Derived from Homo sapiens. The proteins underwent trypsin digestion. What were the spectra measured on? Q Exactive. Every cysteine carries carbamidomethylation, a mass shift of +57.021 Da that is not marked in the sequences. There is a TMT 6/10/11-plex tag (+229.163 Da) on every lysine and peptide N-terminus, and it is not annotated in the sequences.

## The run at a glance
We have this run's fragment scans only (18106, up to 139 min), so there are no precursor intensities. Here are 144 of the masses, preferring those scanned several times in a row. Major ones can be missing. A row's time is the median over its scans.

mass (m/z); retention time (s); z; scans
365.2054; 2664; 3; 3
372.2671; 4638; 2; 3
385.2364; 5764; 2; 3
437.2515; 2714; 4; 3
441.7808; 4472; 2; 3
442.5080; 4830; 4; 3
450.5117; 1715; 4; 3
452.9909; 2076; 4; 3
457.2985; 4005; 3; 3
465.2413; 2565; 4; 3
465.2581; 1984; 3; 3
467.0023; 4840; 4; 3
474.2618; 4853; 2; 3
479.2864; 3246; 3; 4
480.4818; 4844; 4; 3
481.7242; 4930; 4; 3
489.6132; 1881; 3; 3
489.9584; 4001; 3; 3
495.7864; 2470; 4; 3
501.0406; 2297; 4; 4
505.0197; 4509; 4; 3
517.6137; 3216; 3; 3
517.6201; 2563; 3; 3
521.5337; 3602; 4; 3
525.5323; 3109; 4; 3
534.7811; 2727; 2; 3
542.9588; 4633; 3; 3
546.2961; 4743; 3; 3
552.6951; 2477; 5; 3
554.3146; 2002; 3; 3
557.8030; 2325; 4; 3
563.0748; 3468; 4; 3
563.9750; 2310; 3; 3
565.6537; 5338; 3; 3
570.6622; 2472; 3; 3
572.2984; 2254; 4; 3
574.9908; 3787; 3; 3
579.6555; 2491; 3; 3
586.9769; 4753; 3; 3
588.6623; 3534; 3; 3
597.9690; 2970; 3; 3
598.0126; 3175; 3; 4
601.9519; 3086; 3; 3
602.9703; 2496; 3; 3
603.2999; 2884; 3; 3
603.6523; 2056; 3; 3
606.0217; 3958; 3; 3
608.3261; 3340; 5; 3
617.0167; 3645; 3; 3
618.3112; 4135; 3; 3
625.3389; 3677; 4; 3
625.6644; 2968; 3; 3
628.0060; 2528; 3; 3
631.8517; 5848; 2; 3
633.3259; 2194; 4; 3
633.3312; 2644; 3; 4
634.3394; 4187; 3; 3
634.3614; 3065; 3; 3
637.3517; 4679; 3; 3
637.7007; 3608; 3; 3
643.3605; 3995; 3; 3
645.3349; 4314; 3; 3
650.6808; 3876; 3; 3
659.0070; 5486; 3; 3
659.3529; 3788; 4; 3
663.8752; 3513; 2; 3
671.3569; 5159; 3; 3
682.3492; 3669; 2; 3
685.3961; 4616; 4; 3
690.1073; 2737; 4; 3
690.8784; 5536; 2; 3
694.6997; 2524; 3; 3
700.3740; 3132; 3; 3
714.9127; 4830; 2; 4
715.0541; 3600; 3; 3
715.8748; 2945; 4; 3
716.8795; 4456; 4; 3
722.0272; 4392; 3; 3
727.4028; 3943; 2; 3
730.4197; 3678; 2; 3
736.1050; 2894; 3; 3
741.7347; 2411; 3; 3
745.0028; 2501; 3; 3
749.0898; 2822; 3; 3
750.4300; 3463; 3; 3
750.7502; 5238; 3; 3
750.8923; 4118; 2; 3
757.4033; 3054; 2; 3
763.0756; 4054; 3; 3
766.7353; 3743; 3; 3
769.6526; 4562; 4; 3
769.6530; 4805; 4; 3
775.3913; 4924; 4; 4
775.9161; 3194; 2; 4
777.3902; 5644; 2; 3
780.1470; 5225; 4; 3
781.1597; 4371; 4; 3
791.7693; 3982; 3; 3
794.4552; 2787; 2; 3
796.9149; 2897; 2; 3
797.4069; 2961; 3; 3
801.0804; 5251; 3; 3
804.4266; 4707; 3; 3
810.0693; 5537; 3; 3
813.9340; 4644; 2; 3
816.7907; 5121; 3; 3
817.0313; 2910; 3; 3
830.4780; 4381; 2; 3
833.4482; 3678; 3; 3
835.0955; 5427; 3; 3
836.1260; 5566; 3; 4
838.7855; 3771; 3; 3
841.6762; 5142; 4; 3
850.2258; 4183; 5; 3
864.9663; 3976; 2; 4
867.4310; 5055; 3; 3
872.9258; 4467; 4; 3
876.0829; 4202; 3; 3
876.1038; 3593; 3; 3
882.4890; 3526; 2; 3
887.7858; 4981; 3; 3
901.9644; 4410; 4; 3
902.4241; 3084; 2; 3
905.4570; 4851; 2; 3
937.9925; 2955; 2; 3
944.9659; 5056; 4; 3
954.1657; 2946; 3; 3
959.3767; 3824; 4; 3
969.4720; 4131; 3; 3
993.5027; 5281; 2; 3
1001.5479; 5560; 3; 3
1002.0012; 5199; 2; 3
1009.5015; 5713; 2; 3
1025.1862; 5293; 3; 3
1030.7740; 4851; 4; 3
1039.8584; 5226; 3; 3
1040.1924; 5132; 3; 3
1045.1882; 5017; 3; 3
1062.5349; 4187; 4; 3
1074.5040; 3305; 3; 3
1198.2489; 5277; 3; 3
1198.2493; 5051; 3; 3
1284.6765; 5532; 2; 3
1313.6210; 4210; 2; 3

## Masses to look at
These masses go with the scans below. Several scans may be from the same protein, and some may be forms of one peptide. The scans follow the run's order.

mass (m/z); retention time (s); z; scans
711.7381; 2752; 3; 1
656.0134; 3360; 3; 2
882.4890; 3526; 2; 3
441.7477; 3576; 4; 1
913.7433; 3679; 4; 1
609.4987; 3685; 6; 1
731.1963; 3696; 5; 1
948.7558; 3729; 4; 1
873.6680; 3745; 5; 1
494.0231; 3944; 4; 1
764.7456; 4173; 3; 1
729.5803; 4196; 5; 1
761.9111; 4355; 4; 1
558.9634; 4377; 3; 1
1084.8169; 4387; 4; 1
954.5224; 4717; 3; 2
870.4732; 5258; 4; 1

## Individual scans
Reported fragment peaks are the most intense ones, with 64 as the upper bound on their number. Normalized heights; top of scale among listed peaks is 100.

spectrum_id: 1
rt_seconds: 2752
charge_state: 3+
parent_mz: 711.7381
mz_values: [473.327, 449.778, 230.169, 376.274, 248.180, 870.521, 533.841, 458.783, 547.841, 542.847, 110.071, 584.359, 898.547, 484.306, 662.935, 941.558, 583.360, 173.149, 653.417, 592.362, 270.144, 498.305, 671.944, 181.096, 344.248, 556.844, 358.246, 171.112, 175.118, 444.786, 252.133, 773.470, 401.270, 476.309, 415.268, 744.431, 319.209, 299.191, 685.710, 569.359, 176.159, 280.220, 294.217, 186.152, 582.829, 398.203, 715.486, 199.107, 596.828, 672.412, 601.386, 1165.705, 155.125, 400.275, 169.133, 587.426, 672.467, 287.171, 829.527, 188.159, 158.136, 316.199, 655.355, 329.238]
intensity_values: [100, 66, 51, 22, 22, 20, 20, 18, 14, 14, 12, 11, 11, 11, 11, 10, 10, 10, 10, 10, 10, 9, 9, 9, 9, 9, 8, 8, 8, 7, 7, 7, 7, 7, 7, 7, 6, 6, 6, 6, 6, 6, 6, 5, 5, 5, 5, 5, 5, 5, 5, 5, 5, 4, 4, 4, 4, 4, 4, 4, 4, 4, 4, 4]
Interpretation: KQNS(+79.97)PVAPTAQPK - high
Peak annotations: 376.274: y1 +K, 473.327: y2 +P, 601.386: y3 +Q, 773.470: y5 +TA, 870.521: y6 +P, 941.558: y7 +A, 587.426: b1 +K, 294.217: b1^2, 715.486: b2 +Q, 358.246: b2^2, 829.527: b3 +N, 415.268: b3^2, 596.828: b6^2 +S(+79.97)PV, 584.359: y3-NH3, 898.547: b4-H3PO4, 449.778: b4-H3PO4^2, 498.305: b5-H3PO4^2, 547.841: b6-H3PO4^2, 1165.705: b7-H3PO4, 583.360: b7-H3PO4^2, 171.112: int(VA), 181.096: int(PT-H2O), 199.107: int(PT), 252.133: int(APT-H2O), 270.144: int(APT), 398.203: int(PTAQ), 230.169: cleaved tag

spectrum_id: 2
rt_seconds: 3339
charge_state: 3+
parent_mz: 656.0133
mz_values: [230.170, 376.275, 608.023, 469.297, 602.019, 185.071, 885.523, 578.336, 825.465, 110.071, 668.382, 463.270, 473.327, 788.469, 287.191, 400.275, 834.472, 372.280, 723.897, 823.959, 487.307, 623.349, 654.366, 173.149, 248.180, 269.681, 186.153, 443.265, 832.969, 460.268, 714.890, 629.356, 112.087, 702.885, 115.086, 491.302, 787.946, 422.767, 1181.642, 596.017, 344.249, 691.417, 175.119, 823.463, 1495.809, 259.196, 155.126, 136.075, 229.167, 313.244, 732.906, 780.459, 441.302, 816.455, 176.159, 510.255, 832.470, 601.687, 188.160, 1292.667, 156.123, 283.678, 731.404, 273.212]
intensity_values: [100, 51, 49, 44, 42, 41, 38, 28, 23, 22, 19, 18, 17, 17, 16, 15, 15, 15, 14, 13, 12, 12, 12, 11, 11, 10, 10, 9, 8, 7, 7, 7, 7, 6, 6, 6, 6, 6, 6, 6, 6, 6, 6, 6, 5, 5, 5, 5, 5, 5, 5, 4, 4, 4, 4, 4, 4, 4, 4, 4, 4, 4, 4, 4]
Interpretation: GIS(+79.97)PM(+15.99)NRPPLSDK - high
Peak annotations: 376.275: y1 +K, 491.302: y2 +D, 578.336: y3 +S, 691.417: y4 +L, 788.469: y5 +P, 885.523: y6 +P, 443.265: y6^2, 287.191: b1 +G, 400.275: b2 +I, 469.297: b3-H3PO4, 259.196: a1, 372.280: a2, 623.349: p-H3PO4^3, 510.255: int(PPLSD), 112.087: immonium R-NH3, 230.170: cleaved tag

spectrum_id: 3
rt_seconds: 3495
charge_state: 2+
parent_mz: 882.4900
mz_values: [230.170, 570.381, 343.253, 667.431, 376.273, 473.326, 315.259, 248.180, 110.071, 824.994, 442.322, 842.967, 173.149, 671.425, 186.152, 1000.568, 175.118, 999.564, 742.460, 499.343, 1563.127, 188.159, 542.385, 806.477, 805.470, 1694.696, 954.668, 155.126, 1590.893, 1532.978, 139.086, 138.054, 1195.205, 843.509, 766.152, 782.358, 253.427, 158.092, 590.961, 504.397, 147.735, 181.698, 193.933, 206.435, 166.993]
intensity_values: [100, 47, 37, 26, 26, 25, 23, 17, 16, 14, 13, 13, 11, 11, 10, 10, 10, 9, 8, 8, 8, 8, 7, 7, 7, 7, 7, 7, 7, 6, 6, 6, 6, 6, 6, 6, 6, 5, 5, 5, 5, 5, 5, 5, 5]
Interpretation: LVGATATSS(+79.97)PPPK - medium / LVGATATS(+79.97)SPPPK - very low
Peak annotations (first sequence): 376.273: y1 +K, 473.326: y2 +P, 667.431: y4 +PP, 343.253: b1 +L, 442.322: b2 +V, 499.343: b3 +G, 570.381: b4 +A, 671.425: b5 +T, 742.460: b6 +A, 843.509: b7 +T, 999.564: b9-H3PO4, 315.259: a1, 542.385: a4, 230.170: cleaved tag, 1000.568: b9-H3PO4+i

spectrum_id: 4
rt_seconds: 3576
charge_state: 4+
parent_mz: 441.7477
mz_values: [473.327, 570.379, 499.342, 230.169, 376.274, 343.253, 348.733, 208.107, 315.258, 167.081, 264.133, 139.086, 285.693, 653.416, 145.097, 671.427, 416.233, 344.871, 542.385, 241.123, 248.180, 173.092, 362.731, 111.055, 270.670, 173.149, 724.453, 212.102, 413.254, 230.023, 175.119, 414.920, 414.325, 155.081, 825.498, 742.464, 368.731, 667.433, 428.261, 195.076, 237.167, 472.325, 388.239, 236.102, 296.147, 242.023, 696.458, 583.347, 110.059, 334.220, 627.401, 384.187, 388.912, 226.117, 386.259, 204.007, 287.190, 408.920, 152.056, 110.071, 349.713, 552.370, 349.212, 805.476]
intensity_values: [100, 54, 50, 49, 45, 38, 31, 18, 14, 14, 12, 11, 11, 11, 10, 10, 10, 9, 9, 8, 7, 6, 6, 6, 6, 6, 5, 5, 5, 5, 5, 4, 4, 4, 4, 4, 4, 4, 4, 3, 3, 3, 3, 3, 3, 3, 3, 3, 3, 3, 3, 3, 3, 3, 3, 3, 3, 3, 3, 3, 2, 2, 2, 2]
Interpretation: LVGATATSS(+79.97)PPPK - medium / LVGATAT(+79.97)SSPPPK - very low
Peak annotations (first sequence): 376.274: y1 +K, 473.327: y2 +P, 237.167: y2^2, 285.693: y3^2 +P, 667.433: y4 +P, 334.220: y4^2, 343.253: b1 +L, 499.342: b3 +VG, 570.379: b4 +A, 671.427: b5 +T, 742.464: b6 +A, 368.731: y5-H3PO4^2, 552.370: b4-H2O, 653.416: b5-H2O, 724.453: b6-H2O, 825.498: b7-H2O, 315.258: a1, 414.325: a2, 542.385: a4, 145.097: int(AT-CO), 155.081: int(AT-H2O), 173.092: int(AT), 230.169: cleaved tag

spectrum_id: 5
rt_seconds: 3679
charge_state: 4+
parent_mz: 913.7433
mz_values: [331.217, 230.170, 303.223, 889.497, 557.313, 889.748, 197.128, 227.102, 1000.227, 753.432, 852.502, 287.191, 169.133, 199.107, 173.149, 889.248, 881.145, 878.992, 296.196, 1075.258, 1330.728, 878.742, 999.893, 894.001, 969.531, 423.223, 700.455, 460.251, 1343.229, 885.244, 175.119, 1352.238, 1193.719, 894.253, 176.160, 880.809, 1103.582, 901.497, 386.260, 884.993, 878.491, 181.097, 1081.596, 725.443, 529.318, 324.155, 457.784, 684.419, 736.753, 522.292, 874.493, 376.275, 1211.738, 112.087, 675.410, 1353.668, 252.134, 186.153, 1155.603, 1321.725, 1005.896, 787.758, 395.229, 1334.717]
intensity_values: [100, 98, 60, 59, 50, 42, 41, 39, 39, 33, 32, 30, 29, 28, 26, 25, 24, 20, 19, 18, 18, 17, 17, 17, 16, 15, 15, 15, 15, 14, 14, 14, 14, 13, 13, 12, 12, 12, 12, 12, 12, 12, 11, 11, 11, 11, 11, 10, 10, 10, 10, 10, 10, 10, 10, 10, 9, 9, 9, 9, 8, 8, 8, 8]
Interpretation: TPEPVVPTAPELRPSTSTDRPVT(+79.97)PKPTSR - very low / TPEPVVPTAPELRPS(+79.97)TSTDRPVTPKPTSR - very low / TPEPVVPTAPELRPSTS(+79.97)TDRPVTPKPTSR - very low / TPEPVVPTAPELRPST(+79.97)STDRPVTPKPTSR - very low
Peak annotations (first sequence): 175.119: y1 +R, 460.251: y4 +PTS, 457.784: y6^2 +PK, 331.217: b1 +T, 557.313: b3 +PE, 753.432: b5 +PV, 852.502: b6 +V, 787.758: b20^3, 1193.719: y9-H3PO4, 675.410: y10-H3PO4^2, 969.531: y16-H3PO4^2, 303.223: a1, 529.318: a3, 725.443: a5, 889.248: p-H3PO4^4, 296.196: int(PVV), 324.155: int(PEP), 423.223: int(PEPV), 522.292: int(PEPVV), 112.087: immonium R-NH3, 230.170: cleaved tag, 889.497: p-H3PO4^4+i, 889.748: p-H3PO4^4+2i

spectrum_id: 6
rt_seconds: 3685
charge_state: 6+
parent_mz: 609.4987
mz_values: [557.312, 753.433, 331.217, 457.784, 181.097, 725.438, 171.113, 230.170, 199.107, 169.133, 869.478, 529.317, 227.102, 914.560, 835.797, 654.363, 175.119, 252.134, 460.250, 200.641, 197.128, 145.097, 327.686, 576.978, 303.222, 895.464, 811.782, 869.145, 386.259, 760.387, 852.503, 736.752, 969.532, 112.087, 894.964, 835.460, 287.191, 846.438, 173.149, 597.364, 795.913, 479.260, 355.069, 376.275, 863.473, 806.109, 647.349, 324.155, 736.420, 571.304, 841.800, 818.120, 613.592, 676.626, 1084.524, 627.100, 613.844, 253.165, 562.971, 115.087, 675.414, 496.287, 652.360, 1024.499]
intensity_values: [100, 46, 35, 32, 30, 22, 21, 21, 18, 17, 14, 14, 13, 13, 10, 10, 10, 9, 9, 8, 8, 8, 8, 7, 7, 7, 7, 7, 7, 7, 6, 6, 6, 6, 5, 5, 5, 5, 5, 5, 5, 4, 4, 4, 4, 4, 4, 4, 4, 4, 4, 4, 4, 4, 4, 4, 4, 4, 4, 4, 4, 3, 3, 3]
Interpretation: TPEPVVPTAPELRPSTSTDRPVT(+79.97)PKPTSR - fairly high
Peak annotations: 175.119: y1 +R, 460.250: y4 +PTS, 914.560: y6 +PK, 457.784: y6^2, 331.217: b1 +T, 557.312: b3 +PE, 654.363: b4 +P, 753.433: b5 +V, 852.503: b6 +V, 597.364: y9-H3PO4^2, 675.414: y10-H3PO4^2, 969.532: y16-H3PO4^2, 303.222: a1, 529.317: a3, 725.438: a5, 169.133: int(PV-CO), 171.113: int(PT-CO), 181.097: int(PT-H2O), 197.128: int(PV), 199.107: int(PT), 227.102: int(PE), 324.155: int(PEP), 496.287: int(PELR), 112.087: immonium R-NH3, 230.170: cleaved tag

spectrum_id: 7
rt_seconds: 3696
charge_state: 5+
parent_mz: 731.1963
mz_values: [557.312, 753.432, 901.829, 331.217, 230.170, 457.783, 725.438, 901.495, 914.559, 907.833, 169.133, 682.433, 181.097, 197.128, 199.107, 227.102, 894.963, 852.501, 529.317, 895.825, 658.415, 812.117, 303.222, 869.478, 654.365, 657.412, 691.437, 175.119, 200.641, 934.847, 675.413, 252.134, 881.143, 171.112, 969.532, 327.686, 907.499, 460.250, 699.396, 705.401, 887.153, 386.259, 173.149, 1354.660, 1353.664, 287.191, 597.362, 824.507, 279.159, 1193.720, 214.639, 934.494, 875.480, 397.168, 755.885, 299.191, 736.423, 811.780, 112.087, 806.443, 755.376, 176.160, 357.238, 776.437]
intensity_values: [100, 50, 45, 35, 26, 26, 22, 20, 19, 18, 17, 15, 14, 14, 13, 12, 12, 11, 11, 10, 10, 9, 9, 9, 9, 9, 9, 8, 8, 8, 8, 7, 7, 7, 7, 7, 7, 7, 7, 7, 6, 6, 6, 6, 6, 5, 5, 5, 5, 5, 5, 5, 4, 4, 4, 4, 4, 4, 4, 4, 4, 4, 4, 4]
The same neutral mass as scan 6, at another charge and at about the same time. The peaks in common include that scan's b3, b4, b5, b6, y1, y4, y6 and y6^2.
Interpretation: TPEPVVPTAPELRPSTSTDRPVT(+79.97)PKPTSR - fairly high
Peak annotations: 175.119: y1 +R, 460.250: y4 +PTS, 914.559: y6 +PK, 457.783: y6^2, 331.217: b1 +T, 557.312: b3 +PE, 654.365: b4 +P, 753.432: b5 +V, 852.501: b6 +V, 1193.720: y9-H3PO4, 597.362: y9-H3PO4^2, 675.413: y10-H3PO4^2, 969.532: y16-H3PO4^2, 303.222: a1, 529.317: a3, 725.438: a5, 824.507: a6, 169.133: int(PV-CO), 171.112: int(PT-CO), 181.097: int(PT-H2O), 197.128: int(PV), 199.107: int(PT), 227.102: int(PE), 112.087: immonium R-NH3, 230.170: cleaved tag

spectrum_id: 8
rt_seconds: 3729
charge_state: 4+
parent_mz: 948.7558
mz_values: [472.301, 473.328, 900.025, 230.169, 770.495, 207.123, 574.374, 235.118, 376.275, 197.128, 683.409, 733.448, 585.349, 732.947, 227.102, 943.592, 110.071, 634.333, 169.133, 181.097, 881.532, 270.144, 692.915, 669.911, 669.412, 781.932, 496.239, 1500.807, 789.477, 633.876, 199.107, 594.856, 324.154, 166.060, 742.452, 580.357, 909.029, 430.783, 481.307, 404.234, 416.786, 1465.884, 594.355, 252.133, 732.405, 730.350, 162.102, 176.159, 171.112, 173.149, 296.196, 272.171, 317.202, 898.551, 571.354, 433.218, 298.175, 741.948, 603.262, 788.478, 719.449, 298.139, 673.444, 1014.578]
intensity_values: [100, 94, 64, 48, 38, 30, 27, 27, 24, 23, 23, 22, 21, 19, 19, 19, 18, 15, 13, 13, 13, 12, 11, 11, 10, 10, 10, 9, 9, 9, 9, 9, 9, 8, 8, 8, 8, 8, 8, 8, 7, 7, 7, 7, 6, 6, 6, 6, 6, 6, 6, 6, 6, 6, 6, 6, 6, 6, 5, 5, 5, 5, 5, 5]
Interpretation: SSVKT(+79.97)PEPVVPTAPEPHPTTSTDQPVTPK - high
Peak annotations: 376.275: y1 +K, 473.328: y2 +P, 574.374: y3 +T, 673.444: y4 +V, 770.495: y5 +P, 898.551: y6 +Q, 1500.807: y12, 317.202: b1 +S, 404.234: b2 +S, 430.783: b4^2 +VK, 634.333: b7^2 +T(+79.97)PE, 781.932: b10^2 +PVV, 881.532: y6-NH3, 943.592: b5-H3PO4, 472.301: b5-H3PO4^2, 585.349: b7-H3PO4^2, 633.876: b8-H3PO4^2, 683.409: b9-H3PO4^2, 732.947: b10-H3PO4^2, 169.133: int(PV-CO), 171.112: int(PT-CO), 181.097: int(PT-H2O), 197.128: int(PV), 199.107: int(PT), 207.123: int(PH-CO), 227.102: int(PE), 235.118: int(PH), 252.133: int(PTA-H2O), 270.144: int(PTA), 296.196: int(PVV), 298.139: int(APE), 298.175: int(VPT), 324.154: int(PEP), 433.218: int(PHPT), 496.239: int(PTAPE), 603.262: int(PTTSTD), 110.071: immonium H, 230.169: cleaved tag, 733.448: b10-H3PO4^2+i

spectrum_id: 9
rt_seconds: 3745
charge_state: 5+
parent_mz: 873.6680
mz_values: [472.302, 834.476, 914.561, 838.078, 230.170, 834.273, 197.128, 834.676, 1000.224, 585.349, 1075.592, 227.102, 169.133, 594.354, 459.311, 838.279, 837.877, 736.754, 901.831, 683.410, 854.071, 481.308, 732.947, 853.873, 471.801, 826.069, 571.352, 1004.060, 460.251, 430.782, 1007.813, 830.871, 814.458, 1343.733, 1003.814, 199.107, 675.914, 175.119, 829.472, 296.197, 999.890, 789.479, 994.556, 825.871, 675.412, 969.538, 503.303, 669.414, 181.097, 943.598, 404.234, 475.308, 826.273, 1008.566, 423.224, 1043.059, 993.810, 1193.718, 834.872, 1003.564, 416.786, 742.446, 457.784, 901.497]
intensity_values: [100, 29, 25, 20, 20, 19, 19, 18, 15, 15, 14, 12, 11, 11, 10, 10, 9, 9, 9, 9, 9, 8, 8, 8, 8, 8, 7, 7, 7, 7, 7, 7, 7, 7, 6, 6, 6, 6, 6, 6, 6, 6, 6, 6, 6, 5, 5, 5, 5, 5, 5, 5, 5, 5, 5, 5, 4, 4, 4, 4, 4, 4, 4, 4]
Interpretation: SSVKT(+79.97)PEPVVPTAPELRPSTSTDRPVT(+79.97)PKPTSR as its M+2 isotope - fairly high
Peak annotations: 175.119: y1 +R, 460.251: y4 +PTS, 914.561: y6 +PK, 457.784: y6^2, 404.234: b2 +SS, 503.303: b3 +V, 430.782: b4^2 +K, 1193.718: y9-H3PO4, 675.412: y10-H3PO4^2, 969.538: y16-H3PO4^2, 943.598: b5-H3PO4, 472.302: b5-H3PO4^2, 585.349: b7-H3PO4^2, 683.410: b9-H3PO4^2, 732.947: b10-H3PO4^2, 475.308: a3, 296.197: int(PVV), 423.224: int(PEPV), 230.170: cleaved tag, 675.914: y10-H3PO4^2+i

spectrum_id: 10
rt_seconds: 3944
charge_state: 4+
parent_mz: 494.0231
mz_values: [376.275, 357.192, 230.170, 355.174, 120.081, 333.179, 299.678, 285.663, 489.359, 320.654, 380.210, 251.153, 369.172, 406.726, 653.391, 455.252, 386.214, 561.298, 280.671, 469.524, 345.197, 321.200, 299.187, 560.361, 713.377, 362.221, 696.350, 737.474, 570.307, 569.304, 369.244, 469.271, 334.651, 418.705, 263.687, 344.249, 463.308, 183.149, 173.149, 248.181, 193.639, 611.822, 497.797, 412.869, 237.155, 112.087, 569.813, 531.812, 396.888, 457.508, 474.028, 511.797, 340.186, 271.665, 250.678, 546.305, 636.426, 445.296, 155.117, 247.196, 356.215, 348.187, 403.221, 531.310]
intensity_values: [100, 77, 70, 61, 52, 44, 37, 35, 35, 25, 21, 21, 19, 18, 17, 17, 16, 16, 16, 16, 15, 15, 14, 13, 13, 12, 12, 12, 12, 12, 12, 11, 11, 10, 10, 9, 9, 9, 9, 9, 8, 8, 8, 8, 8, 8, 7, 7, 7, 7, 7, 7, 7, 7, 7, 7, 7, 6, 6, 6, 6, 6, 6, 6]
Interpretation: DRS(+79.97)PSRLDTFLK - high
Peak annotations: 376.275: y1 +K, 489.359: y2 +L, 636.426: y3 +F, 737.474: y4 +T, 369.244: y4^2, 653.391: y9^2, 345.197: b1 +D, 251.153: b2^2 +R, 334.651: b3^2 +S(+79.97), 412.869: b8^3, 285.663: b3-H3PO4^2, 569.813: b8-H3PO4^2, 469.524: p-H3PO4^4, 569.304: int(PSRLD), 112.087: immonium R-NH3, 120.081: immonium F, 230.170: cleaved tag

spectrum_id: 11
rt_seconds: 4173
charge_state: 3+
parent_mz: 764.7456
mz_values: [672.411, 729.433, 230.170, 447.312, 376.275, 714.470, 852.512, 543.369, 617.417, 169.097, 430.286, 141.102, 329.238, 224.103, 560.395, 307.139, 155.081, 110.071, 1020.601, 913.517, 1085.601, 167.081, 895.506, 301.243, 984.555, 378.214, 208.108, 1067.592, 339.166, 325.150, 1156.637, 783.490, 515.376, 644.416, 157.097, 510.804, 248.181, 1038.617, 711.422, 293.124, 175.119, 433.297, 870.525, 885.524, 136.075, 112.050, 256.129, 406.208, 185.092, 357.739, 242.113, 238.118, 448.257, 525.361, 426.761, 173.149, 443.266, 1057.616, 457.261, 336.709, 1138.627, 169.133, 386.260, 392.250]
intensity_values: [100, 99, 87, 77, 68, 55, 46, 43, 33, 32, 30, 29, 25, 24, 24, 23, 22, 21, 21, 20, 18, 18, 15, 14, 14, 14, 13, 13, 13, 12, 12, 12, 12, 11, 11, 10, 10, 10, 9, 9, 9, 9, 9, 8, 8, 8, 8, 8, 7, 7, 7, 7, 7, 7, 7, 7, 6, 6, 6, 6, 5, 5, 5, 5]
Interpretation: VTLEGPSATAPASS(+79.97)PGLAK - fairly high
Peak annotations: 376.275: y1 +K, 447.312: y2 +A, 560.395: y3 +L, 617.417: y4 +G, 714.470: y5 +P, 357.739: y5^2, 329.238: b1 +V, 430.286: b2 +T, 543.369: b3 +L, 672.411: b4 +E, 729.433: b5 +G, 913.517: b7 +PS, 984.555: b8 +A, 1085.601: b9 +T, 1156.637: b10 +A, 783.490: y6-H3PO4, 392.250: y6-H3PO4^2, 870.525: y7-H3PO4, 1038.617: y9-H3PO4, 525.361: b3-H2O, 711.422: b5-H2O, 895.506: b7-H2O, 1067.592: b9-H2O, 1138.627: b10-H2O, 301.243: a1, 515.376: a3, 644.416: a4, 885.524: a7, 141.102: int(AP-CO), 155.081: int(GP), 157.097: int(PS-CO), 167.081: int(PS-H2O), 169.097: int(AP), 185.092: int(PS), 224.103: int(GPS-H2O), 238.118: int(PSA-H2O), 242.113: int(GPS), 256.129: int(PSA), 230.170: cleaved tag

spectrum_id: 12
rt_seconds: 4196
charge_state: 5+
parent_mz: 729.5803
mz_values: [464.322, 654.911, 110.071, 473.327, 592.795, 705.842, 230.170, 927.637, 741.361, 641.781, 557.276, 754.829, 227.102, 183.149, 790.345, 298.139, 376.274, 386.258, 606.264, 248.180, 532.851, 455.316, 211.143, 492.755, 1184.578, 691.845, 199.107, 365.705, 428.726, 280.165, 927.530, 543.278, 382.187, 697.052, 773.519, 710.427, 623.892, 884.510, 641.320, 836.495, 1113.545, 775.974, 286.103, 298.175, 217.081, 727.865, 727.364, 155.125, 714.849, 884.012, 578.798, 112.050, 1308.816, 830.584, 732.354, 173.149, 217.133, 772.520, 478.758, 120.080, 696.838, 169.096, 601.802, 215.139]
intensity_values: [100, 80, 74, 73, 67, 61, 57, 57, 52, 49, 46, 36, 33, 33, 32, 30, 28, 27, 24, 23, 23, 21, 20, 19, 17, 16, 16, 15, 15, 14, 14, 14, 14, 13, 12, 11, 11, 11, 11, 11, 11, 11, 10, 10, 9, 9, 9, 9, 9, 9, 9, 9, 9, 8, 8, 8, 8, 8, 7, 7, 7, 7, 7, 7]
Interpretation: TRQDGS(+79.97)QEAPEAPLSSELEPFHPKPK as its M+1 isotope - high
Peak annotations: 376.274: y1 +K, 473.327: y2 +P, 830.584: y3 +K, 927.637: y4 +P, 464.322: y4^2, 532.851: y5^2 +H, 1308.816: y7 +PF, 654.911: y7^2, 775.974: y9^2 +LE, 884.012: y11^2 +SE, 927.530: y12^2 +S, 365.705: b4^2, 606.264: b8^2, 641.781: b9^2 +A, 754.829: b11^2 +PE, 790.345: b12^2 +A, 455.316: y2-H2O, 710.427: y8-H2O^2, 428.726: b6-H3PO4^2, 492.755: b7-H3PO4^2, 1113.545: b8-H3PO4, 557.276: b8-H3PO4^2, 1184.578: b9-H3PO4, 592.795: b9-H3PO4^2, 641.320: b10-H3PO4^2, 705.842: b11-H3PO4^2, 741.361: b12-H3PO4^2, 169.096: int(AP), 183.149: int(PL-CO), 199.107: int(PE-CO), 211.143: int(PL), 217.081: int(SE), 227.102: int(PE), 280.165: int(PLS-H2O), 298.139: int(EAP), 298.175: int(PLS), 382.187: int(PFH), 836.495: int(PFHPK), 110.071: immonium H, 120.080: immonium F, 230.170: cleaved tag, 884.510: y11^2+i

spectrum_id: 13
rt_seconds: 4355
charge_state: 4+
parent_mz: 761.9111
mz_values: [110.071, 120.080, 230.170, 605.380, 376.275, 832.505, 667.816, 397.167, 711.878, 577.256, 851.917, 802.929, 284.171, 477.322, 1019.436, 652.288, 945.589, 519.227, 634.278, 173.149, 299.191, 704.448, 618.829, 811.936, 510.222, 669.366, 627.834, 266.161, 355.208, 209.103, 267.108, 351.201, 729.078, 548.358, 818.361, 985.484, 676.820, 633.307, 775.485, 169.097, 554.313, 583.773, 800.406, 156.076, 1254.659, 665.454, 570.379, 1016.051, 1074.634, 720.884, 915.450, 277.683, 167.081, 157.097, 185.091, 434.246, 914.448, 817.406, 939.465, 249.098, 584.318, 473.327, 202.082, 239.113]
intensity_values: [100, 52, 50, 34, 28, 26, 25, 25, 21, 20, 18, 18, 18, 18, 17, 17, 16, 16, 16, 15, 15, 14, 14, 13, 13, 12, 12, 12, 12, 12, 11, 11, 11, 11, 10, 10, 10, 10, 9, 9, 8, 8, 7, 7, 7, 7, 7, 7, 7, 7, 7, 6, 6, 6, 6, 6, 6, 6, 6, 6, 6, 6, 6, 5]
Interpretation: S(+79.97)VRPTDSNVSPAISIHEIGAVGATK - high
Peak annotations: 376.275: y1 +K, 477.322: y2 +T, 548.358: y3 +A, 605.380: y4 +G, 704.448: y5 +V, 775.485: y6 +A, 832.505: y7 +G, 945.589: y8 +I, 1074.634: y9 +E, 397.167: b1 +S(+79.97), 583.773: b8^2, 633.307: b9^2 +V, 676.820: b10^2 +S, 817.406: b13^2 +PAI, 277.683: b3-H3PO4^2, 434.246: b6-H3PO4^2, 584.318: b9-H3PO4^2, 1254.659: b10-H3PO4, 627.834: b10-H3PO4^2, 667.816: b10-H2O^2, 711.878: b12-H3PO4^2, 811.936: b14-H3PO4^2, 851.917: b14-H2O^2, 157.097: int(VG), 167.081: int(SP-H2O), 169.097: int(PA), 185.091: int(SP), 202.082: int(SN), 239.113: int(HE-CO), 249.098: int(HE-H2O), 267.108: int(HE), 355.208: int(RPT), 110.071: immonium H, 230.170: cleaved tag

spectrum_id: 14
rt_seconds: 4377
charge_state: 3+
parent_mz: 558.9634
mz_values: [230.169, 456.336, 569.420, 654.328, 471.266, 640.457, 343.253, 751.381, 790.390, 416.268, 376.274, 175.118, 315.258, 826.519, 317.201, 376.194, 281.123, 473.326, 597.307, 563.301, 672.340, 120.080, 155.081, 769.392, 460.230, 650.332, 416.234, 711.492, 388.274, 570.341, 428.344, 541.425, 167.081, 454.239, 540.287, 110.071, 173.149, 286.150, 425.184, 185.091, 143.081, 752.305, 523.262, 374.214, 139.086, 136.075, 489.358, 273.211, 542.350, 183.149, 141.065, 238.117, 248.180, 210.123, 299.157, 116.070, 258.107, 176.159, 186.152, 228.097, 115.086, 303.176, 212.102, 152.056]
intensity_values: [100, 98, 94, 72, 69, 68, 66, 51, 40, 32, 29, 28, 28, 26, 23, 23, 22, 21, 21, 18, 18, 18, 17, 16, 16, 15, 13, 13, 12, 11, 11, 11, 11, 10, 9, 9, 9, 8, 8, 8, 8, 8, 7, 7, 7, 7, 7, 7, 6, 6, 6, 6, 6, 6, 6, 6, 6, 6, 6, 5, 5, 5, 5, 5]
Interpretation: LLLAADPGGS(+79.97)PAQR - high
Peak annotations: 175.118: y1 +R, 303.176: y2 +Q, 374.214: y3 +A, 471.266: y4 +P, 752.305: y7 +GGS(+79.97), 425.184: y8^2 +P, 343.253: b1 +L, 456.336: b2 +L, 569.420: b3 +L, 640.457: b4 +A, 711.492: b5 +A, 826.519: b6 +D, 286.150: y2-NH3, 454.239: y4-NH3, 540.287: y5-H3PO4, 597.307: y6-H3PO4, 299.157: y6-H3PO4^2, 654.328: y7-H3PO4, 751.381: y8-H3PO4, 376.194: y8-H3PO4^2, 315.258: a1, 428.344: a2, 541.425: a3, 115.086: int(AA-CO), 143.081: int(AA), 155.081: int(PG), 212.102: int(PGG), 258.107: int(AAD), 230.169: cleaved tag

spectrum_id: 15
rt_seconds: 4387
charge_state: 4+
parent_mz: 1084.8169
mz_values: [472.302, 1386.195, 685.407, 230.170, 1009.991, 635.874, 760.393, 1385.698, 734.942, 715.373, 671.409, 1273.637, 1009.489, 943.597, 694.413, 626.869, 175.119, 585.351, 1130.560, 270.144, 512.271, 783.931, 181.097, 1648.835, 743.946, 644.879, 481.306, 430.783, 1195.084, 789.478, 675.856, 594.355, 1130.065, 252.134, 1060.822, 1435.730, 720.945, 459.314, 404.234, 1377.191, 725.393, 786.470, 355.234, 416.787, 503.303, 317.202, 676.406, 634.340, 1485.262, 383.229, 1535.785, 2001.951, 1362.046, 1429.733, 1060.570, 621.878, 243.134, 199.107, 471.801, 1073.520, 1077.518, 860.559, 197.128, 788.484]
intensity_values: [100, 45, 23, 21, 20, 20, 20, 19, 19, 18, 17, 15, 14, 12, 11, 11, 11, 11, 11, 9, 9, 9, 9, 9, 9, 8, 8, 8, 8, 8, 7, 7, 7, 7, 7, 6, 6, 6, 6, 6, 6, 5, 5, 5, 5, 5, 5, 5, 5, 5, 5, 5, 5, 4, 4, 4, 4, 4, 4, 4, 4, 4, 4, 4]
Interpretation: SSVKT(+79.97)PETVVPTALELQPSTSTDRPVTSEPTSQATR - fairly high
Peak annotations: 175.119: y1 +R, 760.393: y7, 1077.518: y10 +TSE, 1273.637: y12 +PV, 1429.733: y13 +R, 715.373: y13^2, 1009.489: y19^2, 1073.520: y20^2 +Q, 1130.065: y21^2 +L, 1385.698: y26^2, 317.202: b1 +S, 404.234: b2 +S, 503.303: b3 +V, 860.559: b4 +K, 430.783: b4^2, 634.340: b7^2 +T(+79.97)PE, 783.931: b10^2 +TVV, 1377.191: y26-NH3^2, 943.597: b5-H3PO4, 472.302: b5-H3PO4^2, 585.351: b7-H3PO4^2, 635.874: b8-H3PO4^2, 675.856: b8-H2O^2, 685.407: b9-H3PO4^2, 725.393: b9-H2O^2, 734.942: b10-H3PO4^2, 181.097: int(PT-H2O), 197.128: int(VP), 199.107: int(PT), 243.134: int(LE), 252.134: int(PTA-H2O), 270.144: int(PTA), 383.229: int(PTAL), 512.271: int(PTALE), 230.170: cleaved tag, 1009.991: y19^2+i, 1130.560: y21^2+i, 1386.195: y26^2+i

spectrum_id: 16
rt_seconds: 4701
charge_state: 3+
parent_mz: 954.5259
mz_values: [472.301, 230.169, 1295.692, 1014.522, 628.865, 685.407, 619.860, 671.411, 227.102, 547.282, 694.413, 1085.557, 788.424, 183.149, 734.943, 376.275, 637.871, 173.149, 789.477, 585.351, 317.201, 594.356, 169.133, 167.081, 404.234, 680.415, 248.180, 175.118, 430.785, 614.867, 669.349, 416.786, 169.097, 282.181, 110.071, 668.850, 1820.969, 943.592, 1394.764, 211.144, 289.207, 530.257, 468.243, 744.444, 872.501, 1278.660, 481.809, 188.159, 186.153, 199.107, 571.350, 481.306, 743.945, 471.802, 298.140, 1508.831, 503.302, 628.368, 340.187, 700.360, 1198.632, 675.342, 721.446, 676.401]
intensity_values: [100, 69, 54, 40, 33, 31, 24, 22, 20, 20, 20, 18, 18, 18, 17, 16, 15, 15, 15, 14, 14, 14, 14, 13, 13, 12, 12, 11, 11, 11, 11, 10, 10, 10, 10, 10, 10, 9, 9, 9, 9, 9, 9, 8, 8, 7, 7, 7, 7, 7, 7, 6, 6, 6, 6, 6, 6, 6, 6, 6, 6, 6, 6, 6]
Interpretation: SSVKT(+79.97)PESIVPIAPELQPSTSR - fairly high
Peak annotations: 175.118: y1 +R, 547.282: y5, 675.342: y6 +Q, 788.424: y7 +L, 1014.522: y9 +PE, 1085.557: y10 +A, 1198.632: y11 +I, 1295.692: y12 +P, 1394.764: y13 +V, 1820.969: y17, 317.201: b1 +S, 404.234: b2 +S, 503.302: b3 +V, 430.785: b4^2 +K, 530.257: y5-NH3, 1278.660: y12-NH3, 943.592: b5-H3PO4, 472.301: b5-H3PO4^2, 585.351: b7-H3PO4^2, 628.865: b8-H3PO4^2, 668.850: b8-H2O^2, 685.407: b9-H3PO4^2, 734.943: b10-H3PO4^2, 289.207: a1, 169.097: int(AP), 183.149: int(PI-CO), 199.107: int(PE-CO), 211.144: int(PI), 227.102: int(PE), 282.181: int(PIA), 298.140: int(APE), 340.187: int(PEL), 468.243: int(PELQ), 230.169: cleaved tag, 669.349: b8-H2O^2+i

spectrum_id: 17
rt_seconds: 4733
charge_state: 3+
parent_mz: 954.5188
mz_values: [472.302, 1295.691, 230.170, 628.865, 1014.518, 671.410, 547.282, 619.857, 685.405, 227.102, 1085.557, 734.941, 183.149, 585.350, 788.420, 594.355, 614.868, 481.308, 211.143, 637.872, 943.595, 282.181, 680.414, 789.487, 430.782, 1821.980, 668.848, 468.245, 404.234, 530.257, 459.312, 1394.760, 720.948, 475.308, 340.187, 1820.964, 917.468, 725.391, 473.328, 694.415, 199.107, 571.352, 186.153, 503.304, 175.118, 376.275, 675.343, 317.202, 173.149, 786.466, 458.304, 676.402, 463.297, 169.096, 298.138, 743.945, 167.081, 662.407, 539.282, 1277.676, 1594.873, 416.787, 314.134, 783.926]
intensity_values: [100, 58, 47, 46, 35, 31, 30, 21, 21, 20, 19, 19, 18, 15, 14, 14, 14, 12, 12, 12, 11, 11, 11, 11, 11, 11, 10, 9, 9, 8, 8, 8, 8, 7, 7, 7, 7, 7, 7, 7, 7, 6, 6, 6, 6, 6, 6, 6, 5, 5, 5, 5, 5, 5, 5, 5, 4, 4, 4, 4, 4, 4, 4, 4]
Same precursor as scan 16. The peaks in common include that scan's y5, y6, y7, y9, y10, y12, y13 and y17.
Interpretation: SSVKT(+79.97)PESIVPIAPELQPSTSR - high
Peak annotations: 175.118: y1 +R, 547.282: y5, 675.343: y6 +Q, 788.420: y7 +L, 917.468: y8 +E, 1014.518: y9 +P, 1085.557: y10 +A, 1295.691: y12 +PI, 1394.760: y13 +V, 1594.873: y15 +SI, 1820.964: y17 +PE, 317.202: b1 +S, 404.234: b2 +S, 503.304: b3 +V, 430.782: b4^2 +K, 783.926: b10^2, 530.257: y5-NH3, 1277.676: y12-H2O, 943.595: b5-H3PO4, 472.302: b5-H3PO4^2, 585.350: b7-H3PO4^2, 628.865: b8-H3PO4^2, 668.848: b8-H2O^2, 685.405: b9-H3PO4^2, 725.391: b9-H2O^2, 734.941: b10-H3PO4^2, 475.308: a3, 169.096: int(AP), 183.149: int(PI-CO), 199.107: int(PE-CO), 211.143: int(PI), 227.102: int(PE), 282.181: int(PIA), 298.138: int(APE), 314.134: int(PES), 340.187: int(PEL), 468.245: int(PELQ), 539.282: int(KT(+79.97)), 230.170: cleaved tag, 1821.980: y17+i

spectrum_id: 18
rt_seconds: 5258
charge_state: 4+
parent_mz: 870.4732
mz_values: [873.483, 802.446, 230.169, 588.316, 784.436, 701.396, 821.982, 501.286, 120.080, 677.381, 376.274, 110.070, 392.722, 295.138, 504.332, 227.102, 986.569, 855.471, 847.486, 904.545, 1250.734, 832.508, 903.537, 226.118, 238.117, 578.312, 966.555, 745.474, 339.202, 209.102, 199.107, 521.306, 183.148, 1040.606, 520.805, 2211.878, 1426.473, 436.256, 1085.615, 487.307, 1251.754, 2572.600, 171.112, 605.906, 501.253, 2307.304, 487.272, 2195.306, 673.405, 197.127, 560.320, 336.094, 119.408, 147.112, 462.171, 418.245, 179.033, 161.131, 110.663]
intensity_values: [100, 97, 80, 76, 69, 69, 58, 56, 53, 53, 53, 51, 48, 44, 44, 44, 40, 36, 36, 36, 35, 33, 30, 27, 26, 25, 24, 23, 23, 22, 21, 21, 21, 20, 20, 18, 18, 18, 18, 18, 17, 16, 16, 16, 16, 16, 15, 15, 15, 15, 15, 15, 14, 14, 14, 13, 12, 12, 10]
Interpretation: AAESLTAIPEPAS(+79.97)PQLLETPIHASQIQK - fairly high / AAESLTAIPEPASPQLLET(+79.97)PIHASQIQK - very low
Peak annotations (first sequence): 376.274: y1 +K, 504.332: y2 +Q, 745.474: y4 +QI, 832.508: y5 +S, 903.537: y6 +A, 1040.606: y7 +H, 520.805: y7^2, 1250.734: y9 +PI, 966.555: y15^2, 501.286: b3 +AAE, 588.316: b4 +S, 701.396: b5 +L, 802.446: b6 +T, 873.483: b7 +A, 986.569: b8 +I, 487.307: y2-NH3, 784.436: b6-H2O, 855.471: b7-H2O, 560.320: a4, 673.405: a5, 171.112: int(TP-CO), 199.107: int(TP), 209.102: int(HA), 226.118: int(PQ), 227.102: int(PE), 336.094: int(PAS(+79.97)), 339.202: int(PQL), 110.070: immonium H, 230.169: cleaved tag, 521.306: y7^2+i

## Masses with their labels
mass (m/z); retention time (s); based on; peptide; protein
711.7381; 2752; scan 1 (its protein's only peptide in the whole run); KQNS(+79.97)PVAPTAQPK; CC2D1A (rests on one peptide)
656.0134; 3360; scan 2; GIS(+79.97)PM(+15.99)NRPPLSDK; FYTTD1
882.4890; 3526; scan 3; LVGATATSS(+79.97)PPPK (site uncertain); FYTTD1
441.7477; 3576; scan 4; LVGATATSS(+79.97)PPPK (site uncertain); FYTTD1
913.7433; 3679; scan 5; TPEPVVPTAPELRPSTSTDRPVT(+79.97)PKPTSR (only a guess); MDC1, if the peptide is right
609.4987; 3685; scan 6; TPEPVVPTAPELRPSTSTDRPVT(+79.97)PKPTSR; MDC1
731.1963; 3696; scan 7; TPEPVVPTAPELRPSTSTDRPVT(+79.97)PKPTSR; MDC1
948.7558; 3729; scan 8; SSVKT(+79.97)PEPVVPTAPEPHPTTSTDQPVTPK; MDC1
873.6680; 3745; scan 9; SSVKT(+79.97)PEPVVPTAPELRPSTSTDRPVT(+79.97)PKPTSR as its M+2 isotope; MDC1
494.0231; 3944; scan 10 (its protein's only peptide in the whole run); DRS(+79.97)PSRLDTFLK; CEP135 (rests on one peptide)
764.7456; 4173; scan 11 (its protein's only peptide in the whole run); VTLEGPSATAPASS(+79.97)PGLAK; CC2D1A (rests on one peptide)
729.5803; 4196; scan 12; TRQDGS(+79.97)QEAPEAPLSSELEPFHPKPK as its M+1 isotope; MDC1
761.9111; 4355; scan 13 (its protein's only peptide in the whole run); S(+79.97)VRPTDSNVSPAISIHEIGAVGATK; PHKA1 (rests on one peptide)
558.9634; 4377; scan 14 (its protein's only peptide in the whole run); LLLAADPGGS(+79.97)PAQR; ATAT1 (rests on one peptide)
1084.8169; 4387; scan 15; SSVKT(+79.97)PETVVPTALELQPSTSTDRPVTSEPTSQATR; MDC1
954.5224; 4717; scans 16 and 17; SSVKT(+79.97)PESIVPIAPELQPSTSR; MDC1
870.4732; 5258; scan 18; AAESLTAIPEPAS(+79.97)PQLLETPIHASQIQK (site uncertain); MDC1

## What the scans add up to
- Scans 1 and 11: 2 peptides of Coiled-coil and C2 domain-containing protein 1A (CC2D1A, Q6P1N0). These scans cover residues 226-244 and 452-464 of its 951 residues.
- Scans 2, 3 and 4: 2 peptides of UAP56-interacting factor (FYTTD1, Q96QD9). These scans cover residues 8-20 and 116-128 of its 318 residues.
- Scans 6, 7, 8, 9, 12, 15, 16, 17 and 18: 7 peptides of Mediator of DNA damage checkpoint protein 1 (MDC1, Q14676). These scans cover residues 1081-1106, 1194-1229, 1276-1308, 1563-1584, 1604-1632 and 1763-1790 of its 2089 residues. Scan 5 may belong here too.